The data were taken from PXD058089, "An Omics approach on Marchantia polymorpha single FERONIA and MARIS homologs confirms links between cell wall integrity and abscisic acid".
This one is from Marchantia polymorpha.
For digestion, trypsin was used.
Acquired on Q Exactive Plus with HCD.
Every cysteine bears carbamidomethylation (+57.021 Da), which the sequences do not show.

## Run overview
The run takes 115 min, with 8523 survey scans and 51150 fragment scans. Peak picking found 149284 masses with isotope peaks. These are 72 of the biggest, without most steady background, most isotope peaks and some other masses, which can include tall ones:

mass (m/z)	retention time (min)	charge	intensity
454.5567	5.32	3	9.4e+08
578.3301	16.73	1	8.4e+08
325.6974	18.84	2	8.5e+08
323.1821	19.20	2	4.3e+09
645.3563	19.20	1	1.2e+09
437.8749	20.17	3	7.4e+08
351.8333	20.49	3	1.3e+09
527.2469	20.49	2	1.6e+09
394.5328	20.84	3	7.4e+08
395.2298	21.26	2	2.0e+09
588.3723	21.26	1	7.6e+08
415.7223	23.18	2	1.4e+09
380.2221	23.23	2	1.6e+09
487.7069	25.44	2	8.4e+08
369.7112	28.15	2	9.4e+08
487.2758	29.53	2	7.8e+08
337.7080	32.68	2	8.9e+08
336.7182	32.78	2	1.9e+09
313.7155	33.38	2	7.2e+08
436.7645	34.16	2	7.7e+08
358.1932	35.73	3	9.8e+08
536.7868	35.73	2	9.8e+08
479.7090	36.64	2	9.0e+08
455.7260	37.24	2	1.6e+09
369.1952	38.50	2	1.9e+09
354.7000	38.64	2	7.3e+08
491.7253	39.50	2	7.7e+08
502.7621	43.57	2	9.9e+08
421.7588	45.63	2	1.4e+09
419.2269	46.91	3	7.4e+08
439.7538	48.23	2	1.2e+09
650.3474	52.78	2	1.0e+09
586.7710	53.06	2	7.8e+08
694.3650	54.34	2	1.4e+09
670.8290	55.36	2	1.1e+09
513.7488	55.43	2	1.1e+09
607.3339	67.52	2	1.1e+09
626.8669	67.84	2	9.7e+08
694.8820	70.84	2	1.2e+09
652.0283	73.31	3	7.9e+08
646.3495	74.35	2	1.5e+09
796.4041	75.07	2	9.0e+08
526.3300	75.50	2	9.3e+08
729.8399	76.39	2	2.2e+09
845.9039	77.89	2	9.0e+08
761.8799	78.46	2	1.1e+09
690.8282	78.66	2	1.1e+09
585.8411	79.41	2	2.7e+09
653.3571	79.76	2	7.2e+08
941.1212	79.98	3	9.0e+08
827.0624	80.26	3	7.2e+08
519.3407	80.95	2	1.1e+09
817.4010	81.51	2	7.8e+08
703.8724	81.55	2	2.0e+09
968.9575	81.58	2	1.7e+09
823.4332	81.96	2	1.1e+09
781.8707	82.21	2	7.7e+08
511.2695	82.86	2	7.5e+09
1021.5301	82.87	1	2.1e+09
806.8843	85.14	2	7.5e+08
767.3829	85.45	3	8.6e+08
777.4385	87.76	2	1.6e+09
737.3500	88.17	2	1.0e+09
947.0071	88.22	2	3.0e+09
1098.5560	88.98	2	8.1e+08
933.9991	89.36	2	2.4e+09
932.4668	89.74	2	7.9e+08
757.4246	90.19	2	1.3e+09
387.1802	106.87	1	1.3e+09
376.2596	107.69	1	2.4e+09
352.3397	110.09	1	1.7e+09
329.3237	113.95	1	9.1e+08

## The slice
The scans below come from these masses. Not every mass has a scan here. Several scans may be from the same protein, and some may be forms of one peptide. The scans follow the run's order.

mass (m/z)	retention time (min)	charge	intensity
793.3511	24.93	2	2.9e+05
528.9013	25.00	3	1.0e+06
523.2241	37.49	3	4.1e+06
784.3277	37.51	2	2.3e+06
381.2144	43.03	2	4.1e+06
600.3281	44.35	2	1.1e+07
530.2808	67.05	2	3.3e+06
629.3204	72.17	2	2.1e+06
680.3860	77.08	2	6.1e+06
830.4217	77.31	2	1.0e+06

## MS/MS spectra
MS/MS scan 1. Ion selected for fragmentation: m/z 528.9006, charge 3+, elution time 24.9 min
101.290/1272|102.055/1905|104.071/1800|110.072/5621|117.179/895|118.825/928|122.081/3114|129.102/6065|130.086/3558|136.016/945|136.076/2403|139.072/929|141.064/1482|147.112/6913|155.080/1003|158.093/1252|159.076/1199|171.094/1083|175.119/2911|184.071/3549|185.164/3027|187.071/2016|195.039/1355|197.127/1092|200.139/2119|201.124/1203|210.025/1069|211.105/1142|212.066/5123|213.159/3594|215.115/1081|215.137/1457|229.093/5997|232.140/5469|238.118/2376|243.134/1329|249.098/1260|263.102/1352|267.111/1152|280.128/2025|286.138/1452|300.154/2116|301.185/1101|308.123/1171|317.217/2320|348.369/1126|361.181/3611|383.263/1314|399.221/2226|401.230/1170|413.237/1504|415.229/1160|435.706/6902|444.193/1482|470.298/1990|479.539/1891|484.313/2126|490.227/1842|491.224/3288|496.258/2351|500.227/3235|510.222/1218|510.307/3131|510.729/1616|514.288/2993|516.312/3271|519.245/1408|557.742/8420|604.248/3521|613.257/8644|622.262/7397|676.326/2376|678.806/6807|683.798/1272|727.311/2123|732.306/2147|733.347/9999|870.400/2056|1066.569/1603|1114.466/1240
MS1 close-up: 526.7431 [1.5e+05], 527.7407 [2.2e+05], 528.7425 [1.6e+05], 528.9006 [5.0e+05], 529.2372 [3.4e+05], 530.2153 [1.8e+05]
Candidate: NNIEDEHGSVEEGR
Confidence in the match: 0.99
Explained peaks: {"immonium E": 102.06, "immonium H": 110.07, "y1-NH3+": 158.09, "EG-CO internal": 159.08, "y1+": 175.12, "EG internal": 187.07, "b2-NH3+": 212.07, "y2-NH3+": 215.12, "IE-CO internal": 215.14, "b2+": 229.09, "y2+": 232.14, "IE internal": 243.13, "EH-H2O internal": 249.10, "EH internal": 267.11, "y3+": 361.18, "y8++": 435.71, "y4+": 490.23, "y9-H2O++": 491.22, "y9++": 500.23, "y10++": 557.74, "b11-NH3++": 604.25, "y11-H2O++": 613.26, "y11++": 622.26, "y6+": 676.33, "y12++": 678.81, "y13-NH3++": 727.31, "y7+": 733.35, "y8+": 870.40, "y10+": 1114.47}

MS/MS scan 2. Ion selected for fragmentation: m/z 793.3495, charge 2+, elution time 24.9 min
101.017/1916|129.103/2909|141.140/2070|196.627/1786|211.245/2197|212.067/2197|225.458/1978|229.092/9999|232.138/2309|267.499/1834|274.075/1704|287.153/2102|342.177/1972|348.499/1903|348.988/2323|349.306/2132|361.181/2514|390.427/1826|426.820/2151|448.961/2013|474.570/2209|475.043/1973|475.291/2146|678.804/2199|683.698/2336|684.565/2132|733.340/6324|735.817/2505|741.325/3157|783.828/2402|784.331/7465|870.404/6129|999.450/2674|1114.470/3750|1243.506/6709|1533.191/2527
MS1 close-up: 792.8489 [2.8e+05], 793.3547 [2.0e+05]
Candidate: NNIEDEHGSVEEGR with an M+1 precursor
Confidence in the match: 0.99
Explained peaks: {"b2-NH3+": 212.07, "b2+": 229.09, "y2+": 232.14, "b3+": 342.18, "y3+": 361.18, "y12++": 678.80, "y7+": 733.34, "y13++": 735.82, "parent-H2O++": 783.83, "parent-NH3++": 784.33, "y8+": 870.40, "y9+": 999.45, "y10+": 1114.47, "y11+": 1243.51}

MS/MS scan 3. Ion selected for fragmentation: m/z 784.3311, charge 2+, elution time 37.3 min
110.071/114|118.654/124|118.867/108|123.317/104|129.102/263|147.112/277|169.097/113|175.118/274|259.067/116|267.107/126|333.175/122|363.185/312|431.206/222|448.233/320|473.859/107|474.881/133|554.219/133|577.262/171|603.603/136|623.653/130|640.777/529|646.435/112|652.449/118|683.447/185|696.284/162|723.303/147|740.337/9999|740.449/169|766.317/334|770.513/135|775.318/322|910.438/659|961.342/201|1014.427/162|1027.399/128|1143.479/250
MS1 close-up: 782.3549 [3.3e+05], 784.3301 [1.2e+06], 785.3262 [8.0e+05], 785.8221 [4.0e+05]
Candidate: GTEHEDEYMISEK
Confidence in the match: 0.90
Explained peaks: {"immonium H": 110.07, "y1-H2O+": 129.10, "y1+": 147.11, "y3+": 363.19, "b5+": 554.22, "y10++": 640.78, "y11-H2O++": 696.28, "parent-H2O++": 775.32, "b8+": 961.34, "y8+": 1014.43, "y9+": 1143.48}

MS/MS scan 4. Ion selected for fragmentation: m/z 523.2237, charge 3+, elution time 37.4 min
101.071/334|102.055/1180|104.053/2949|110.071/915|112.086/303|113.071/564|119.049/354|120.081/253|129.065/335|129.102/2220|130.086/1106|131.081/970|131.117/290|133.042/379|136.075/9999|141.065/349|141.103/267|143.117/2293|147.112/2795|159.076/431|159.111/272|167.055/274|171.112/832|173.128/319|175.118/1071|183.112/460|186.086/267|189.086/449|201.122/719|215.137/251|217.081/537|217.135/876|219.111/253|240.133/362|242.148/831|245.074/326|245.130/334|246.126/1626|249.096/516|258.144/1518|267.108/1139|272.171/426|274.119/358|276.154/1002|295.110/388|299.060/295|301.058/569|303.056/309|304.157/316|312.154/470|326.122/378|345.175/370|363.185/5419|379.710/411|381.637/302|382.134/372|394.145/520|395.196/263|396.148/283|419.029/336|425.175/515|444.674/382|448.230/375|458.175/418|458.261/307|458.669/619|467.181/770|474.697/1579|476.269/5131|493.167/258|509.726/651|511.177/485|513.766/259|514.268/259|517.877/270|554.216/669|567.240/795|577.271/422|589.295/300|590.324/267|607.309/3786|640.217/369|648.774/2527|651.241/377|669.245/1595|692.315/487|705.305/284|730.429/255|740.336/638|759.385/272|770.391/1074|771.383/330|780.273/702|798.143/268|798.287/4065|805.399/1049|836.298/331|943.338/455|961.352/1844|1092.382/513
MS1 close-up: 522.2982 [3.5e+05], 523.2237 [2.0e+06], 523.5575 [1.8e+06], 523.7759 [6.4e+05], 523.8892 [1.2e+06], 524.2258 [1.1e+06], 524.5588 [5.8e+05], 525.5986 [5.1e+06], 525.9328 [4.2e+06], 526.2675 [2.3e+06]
The same neutral mass as scan 3, at another charge and at about the same time. Recurring here: scan 3's b5+, b8+, y1+ and y3+.
Candidate: GTEHEDEYMISEK
Confidence in the match: 0.99
Explained peaks: {"immonium E": 102.06, "immonium M": 104.05, "immonium H": 110.07, "y1-H2O+": 129.10, "y1-NH3+": 130.09, "a2+": 131.08, "immonium Y": 136.08, "b2-H2O+": 141.07, "y1+": 147.11, "b2+": 159.08, "IS-CO internal": 173.13, "IS-H2O internal": 183.11, "SE-CO internal": 189.09, "IS internal": 201.12, "SE internal": 217.08, "MI-CO internal": 217.14, "ED internal": 245.07, "MI internal": 245.13, "EH-H2O internal": 249.10, "y2-H2O+": 258.14, "EH internal": 267.11, "y2+": 276.15, "YM internal": 295.11, "y5++": 304.16, "b6-H2O++": 326.12, "y3-H2O+": 345.18, "y3+": 363.19, "HED internal": 382.13, "EHE internal": 396.15, "b4+": 425.18, "y4-H2O+": 458.26, "y4+": 476.27, "EHED internal": 511.18, "b5+": 554.22, "y5-H2O+": 589.30, "y5+": 607.31, "b6-H2O+": 651.24, "b6+": 669.25, "b7-H2O+": 780.27, "b7+": 798.29, "b8-H2O+": 943.34, "b8+": 961.35, "b9+": 1092.38}

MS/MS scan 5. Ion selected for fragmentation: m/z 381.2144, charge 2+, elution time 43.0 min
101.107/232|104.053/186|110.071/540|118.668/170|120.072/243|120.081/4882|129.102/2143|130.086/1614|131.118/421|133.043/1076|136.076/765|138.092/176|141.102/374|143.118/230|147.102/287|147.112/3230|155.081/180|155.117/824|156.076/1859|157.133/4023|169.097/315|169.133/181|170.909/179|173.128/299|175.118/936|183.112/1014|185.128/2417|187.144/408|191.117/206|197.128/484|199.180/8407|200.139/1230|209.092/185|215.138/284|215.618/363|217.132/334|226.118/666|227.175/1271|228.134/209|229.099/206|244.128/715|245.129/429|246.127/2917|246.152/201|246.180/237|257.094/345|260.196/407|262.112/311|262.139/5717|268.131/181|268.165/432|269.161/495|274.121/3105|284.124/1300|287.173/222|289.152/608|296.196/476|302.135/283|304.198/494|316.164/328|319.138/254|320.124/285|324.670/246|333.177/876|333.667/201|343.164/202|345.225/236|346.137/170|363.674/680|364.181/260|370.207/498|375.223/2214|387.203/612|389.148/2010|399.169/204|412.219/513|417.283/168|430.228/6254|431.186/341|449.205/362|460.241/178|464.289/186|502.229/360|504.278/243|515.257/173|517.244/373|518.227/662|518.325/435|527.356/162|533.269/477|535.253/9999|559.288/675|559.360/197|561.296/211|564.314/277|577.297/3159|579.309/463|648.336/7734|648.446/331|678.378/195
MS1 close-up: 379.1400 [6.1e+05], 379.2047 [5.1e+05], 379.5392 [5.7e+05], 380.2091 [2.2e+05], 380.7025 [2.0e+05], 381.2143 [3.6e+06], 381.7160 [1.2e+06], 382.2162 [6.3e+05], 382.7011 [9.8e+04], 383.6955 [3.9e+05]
Candidate: LAFPADK
Confidence in the match: 0.99
Explained peaks: {"immonium K": 101.11, "immonium F": 120.08, "y1-H2O+": 129.10, "y1-NH3+": 130.09, "PA-CO internal": 141.10, "y1+": 147.11, "a2+": 157.13, "PA internal": 169.10, "b2+": 185.13, "y4++": 215.62, "FP-CO internal": 217.13, "y2-H2O+": 244.13, "FP internal": 245.13, "y2+": 262.14, "PAD internal": 284.12, "y5++": 289.15, "a3+": 304.20, "AFP internal": 316.16, "y6++": 324.67, "y3+": 333.18, "AFPA internal": 387.20, "y4-H2O+": 412.22, "y4+": 430.23, "y5-H2O+": 559.29, "y5+": 577.30, "y6+": 648.34}

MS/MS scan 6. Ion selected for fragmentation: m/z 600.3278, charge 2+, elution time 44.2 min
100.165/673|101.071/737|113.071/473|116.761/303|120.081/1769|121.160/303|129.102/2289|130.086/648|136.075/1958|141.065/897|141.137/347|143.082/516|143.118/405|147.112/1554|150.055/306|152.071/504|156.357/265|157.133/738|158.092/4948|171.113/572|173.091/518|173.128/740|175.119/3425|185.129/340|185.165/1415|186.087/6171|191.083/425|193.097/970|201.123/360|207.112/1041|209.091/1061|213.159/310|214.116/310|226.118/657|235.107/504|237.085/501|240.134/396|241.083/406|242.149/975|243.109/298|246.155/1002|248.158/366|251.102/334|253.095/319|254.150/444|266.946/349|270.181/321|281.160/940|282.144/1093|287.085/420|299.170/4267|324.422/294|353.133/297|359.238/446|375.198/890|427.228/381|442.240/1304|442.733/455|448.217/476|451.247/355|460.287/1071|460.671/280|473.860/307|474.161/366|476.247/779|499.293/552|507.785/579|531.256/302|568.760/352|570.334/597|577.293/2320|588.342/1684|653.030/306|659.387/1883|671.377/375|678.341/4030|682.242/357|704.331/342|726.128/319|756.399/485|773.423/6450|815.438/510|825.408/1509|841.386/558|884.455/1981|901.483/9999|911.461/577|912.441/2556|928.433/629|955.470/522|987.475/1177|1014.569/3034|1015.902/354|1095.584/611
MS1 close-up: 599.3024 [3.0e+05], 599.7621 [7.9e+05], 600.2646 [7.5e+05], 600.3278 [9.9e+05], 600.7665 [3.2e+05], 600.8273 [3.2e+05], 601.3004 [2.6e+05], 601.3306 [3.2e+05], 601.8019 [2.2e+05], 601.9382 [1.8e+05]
Candidate: NAIQNAQTLAR
Confidence in the match: 0.99
Explained peaks: {"immonium Q": 101.07, "AI-CO internal": 157.13, "a2+": 158.09, "y1+": 175.12, "AI internal": 185.13, "b2+": 186.09, "IQ internal": 242.15, "QN internal": 243.11, "y2+": 246.16, "b3-H2O+": 281.16, "b3-NH3+": 282.14, "b3+": 299.17, "y3+": 359.24, "b4+": 427.23, "y8-H2O++": 442.24, "y8-NH3++": 442.73, "y8++": 451.25, "y4+": 460.29, "y9++": 507.79, "y5-H2O+": 570.33, "y5+": 588.34, "y6+": 659.39, "y7-NH3+": 756.40, "y7+": 773.42, "y8-NH3+": 884.46, "y8+": 901.48, "y9+": 1014.57}

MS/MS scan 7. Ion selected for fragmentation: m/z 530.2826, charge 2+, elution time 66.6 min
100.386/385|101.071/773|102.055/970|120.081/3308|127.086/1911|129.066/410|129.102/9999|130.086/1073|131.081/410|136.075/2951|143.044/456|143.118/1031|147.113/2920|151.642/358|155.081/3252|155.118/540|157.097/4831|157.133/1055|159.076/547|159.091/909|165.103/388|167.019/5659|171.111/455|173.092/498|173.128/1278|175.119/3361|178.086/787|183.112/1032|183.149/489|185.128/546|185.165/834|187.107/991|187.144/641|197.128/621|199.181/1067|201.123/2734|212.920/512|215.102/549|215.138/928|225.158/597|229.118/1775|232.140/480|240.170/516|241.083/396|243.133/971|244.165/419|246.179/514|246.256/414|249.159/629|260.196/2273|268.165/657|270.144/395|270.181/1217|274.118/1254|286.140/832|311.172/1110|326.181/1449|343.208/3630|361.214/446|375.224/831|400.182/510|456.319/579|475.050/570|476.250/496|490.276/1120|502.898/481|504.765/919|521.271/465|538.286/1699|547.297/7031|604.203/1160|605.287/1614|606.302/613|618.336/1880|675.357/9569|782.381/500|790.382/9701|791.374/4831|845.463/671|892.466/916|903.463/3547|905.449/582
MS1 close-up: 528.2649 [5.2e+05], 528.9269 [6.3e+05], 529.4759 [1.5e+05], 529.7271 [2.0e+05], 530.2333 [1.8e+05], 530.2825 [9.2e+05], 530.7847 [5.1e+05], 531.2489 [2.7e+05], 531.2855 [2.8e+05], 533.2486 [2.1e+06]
Candidate: GVLDGAGFPAR
Confidence in the match: 0.99
Explained peaks: {"GA-CO internal": 101.07, "immonium F": 120.08, "GA internal": 129.07, "a2+": 129.10, "b2+": 157.10, "y1+": 175.12, "LD-CO internal": 201.12, "LD internal": 229.12, "b3+": 270.18, "LDG internal": 286.14, "y3-NH3+": 326.18, "y3+": 343.21, "y4+": 490.28, "parent-H2O++": 521.27, "y5+": 547.30, "y6+": 618.34, "y7+": 675.36, "y8+": 790.38, "y9+": 903.46}

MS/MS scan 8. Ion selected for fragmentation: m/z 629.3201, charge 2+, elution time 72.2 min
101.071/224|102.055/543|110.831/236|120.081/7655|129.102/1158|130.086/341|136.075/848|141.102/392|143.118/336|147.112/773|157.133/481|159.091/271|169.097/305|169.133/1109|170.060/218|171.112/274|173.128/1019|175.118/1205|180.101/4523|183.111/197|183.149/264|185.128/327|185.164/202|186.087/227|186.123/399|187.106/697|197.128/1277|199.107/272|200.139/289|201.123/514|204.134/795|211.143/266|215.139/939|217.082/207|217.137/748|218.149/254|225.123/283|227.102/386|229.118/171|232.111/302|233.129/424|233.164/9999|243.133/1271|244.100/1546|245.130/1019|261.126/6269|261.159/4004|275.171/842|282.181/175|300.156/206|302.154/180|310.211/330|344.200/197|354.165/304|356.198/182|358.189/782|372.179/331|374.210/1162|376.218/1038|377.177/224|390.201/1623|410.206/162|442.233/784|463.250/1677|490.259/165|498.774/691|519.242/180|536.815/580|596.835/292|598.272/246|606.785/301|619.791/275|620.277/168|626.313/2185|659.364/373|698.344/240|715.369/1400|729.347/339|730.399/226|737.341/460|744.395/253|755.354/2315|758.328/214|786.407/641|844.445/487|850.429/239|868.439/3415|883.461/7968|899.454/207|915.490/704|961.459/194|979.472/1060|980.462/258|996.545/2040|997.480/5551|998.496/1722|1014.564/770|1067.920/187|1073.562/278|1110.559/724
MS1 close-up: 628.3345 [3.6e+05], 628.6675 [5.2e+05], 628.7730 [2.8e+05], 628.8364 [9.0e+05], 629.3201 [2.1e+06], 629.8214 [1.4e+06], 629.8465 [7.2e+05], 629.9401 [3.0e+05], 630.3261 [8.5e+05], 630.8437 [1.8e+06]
Candidate: FLELEYSTAGK
Confidence in the match: 0.99
Explained peaks: {"immonium E": 102.06, "immonium F": 120.08, "y1-H2O+": 129.10, "y1-NH3+": 130.09, "immonium Y": 136.08, "y1+": 147.11, "y2-H2O+": 186.12, "y2-NH3+": 187.11, "y2+": 204.13, "LE-CO internal": 215.14, "LE-H2O internal": 225.12, "a2+": 233.16, "LE internal": 243.13, "b2+": 261.16, "y3+": 275.17, "ELE-H2O internal": 354.17, "ELE internal": 372.18, "y4+": 376.22, "b3+": 390.20, "y5+": 463.25, "y6+": 626.31, "y7-H2O+": 737.34, "y7+": 755.35, "y8-H2O+": 850.43, "y8+": 868.44, "y9-H2O+": 979.47, "y9-NH3+": 980.46, "y9+": 997.48, "y10+": 1110.56}

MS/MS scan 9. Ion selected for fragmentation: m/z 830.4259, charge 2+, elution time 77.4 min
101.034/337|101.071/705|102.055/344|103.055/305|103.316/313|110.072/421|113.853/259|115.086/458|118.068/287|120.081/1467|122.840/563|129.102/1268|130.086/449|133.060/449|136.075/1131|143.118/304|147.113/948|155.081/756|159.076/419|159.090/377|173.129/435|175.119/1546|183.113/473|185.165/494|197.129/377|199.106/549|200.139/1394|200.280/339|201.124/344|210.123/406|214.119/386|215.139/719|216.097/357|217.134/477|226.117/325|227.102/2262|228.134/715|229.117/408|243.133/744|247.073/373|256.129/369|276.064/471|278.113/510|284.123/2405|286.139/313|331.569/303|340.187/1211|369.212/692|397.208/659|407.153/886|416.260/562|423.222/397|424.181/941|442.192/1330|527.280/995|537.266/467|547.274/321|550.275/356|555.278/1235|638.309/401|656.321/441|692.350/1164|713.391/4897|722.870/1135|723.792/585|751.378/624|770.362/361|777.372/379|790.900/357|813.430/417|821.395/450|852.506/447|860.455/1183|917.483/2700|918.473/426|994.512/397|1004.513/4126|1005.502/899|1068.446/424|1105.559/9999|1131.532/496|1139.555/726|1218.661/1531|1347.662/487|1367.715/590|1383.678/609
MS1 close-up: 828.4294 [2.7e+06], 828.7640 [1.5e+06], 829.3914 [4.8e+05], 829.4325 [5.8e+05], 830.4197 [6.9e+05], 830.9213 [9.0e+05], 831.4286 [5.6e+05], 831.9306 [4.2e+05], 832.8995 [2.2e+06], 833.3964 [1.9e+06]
Candidate: SAGPEITSGFPAELQR
Confidence in the match: 0.90
Explained peaks: {"immonium Q": 101.07, "immonium E": 102.06, "immonium F": 120.08, "GP internal": 155.08, "b2+": 159.08, "y1+": 175.12, "IT-H2O internal": 197.13, "PE-CO internal": 199.11, "IT internal": 215.14, "b3+": 216.10, "AGP internal": 226.12, "PE internal": 227.10, "EI internal": 243.13, "GPE internal": 284.12, "PEI internal": 340.19, "GPEI internal": 397.21, "y3+": 416.26, "b5-H2O+": 424.18, "b5+": 442.19, "a6+": 527.28, "b6-H2O+": 537.27, "b6+": 555.28, "b7-H2O+": 638.31, "b7+": 656.32, "y6+": 713.39, "y13++": 722.87, "y14++": 751.38, "y7+": 860.46, "y8+": 917.48, "y9+": 1004.51, "y10+": 1105.56, "y11+": 1218.66}

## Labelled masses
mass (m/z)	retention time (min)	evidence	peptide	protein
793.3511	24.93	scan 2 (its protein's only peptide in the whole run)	NNIEDEHGSVEEGR with an M+1 precursor	EamA domain-containing protein (A0A176WJ83) (rests on one peptide)
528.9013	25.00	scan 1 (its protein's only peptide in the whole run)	NNIEDEHGSVEEGR	EamA domain-containing protein (A0A176WJ83) (rests on one peptide)
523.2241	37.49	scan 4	GTEHEDEYMISEK	Trafficking protein particle complex subunit (A0A176WU32)
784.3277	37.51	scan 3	GTEHEDEYMISEK	Trafficking protein particle complex subunit (A0A176WU32)
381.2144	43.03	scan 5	LAFPADK	Uncharacterized protein (A0A176W4M2)
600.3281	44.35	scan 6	NAIQNAQTLAR	AAA+ ATPase domain-containing protein (A0AAF6BB02)
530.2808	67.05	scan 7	GVLDGAGFPAR	Trafficking protein particle complex subunit (A0A176WU32)
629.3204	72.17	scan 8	FLELEYSTAGK	AAA+ ATPase domain-containing protein (A0AAF6BB02)
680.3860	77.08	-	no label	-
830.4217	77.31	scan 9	SAGPEITSGFPAELQR	Uncharacterized protein (A0A176W4M2)

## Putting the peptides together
- Scans 3, 4 and 7: 2 peptides of Trafficking protein particle complex subunit (AXG93_4225s1190, A0A176WU32). These scans cover residues 83-95 and 124-134 of its 168 residues.
- Scans 5 and 9: 2 peptides of Uncharacterized protein (AXG93_1062s1090, A0A176W4M2). These scans cover residues 43-49 and 114-129 of its 251 residues.
- Scans 6 and 8: 2 peptides of AAA+ ATPase domain-containing protein (Mp_4g17880, A0AAF6BB02). These scans cover residues 177-187 and 640-650 of its 678 residues.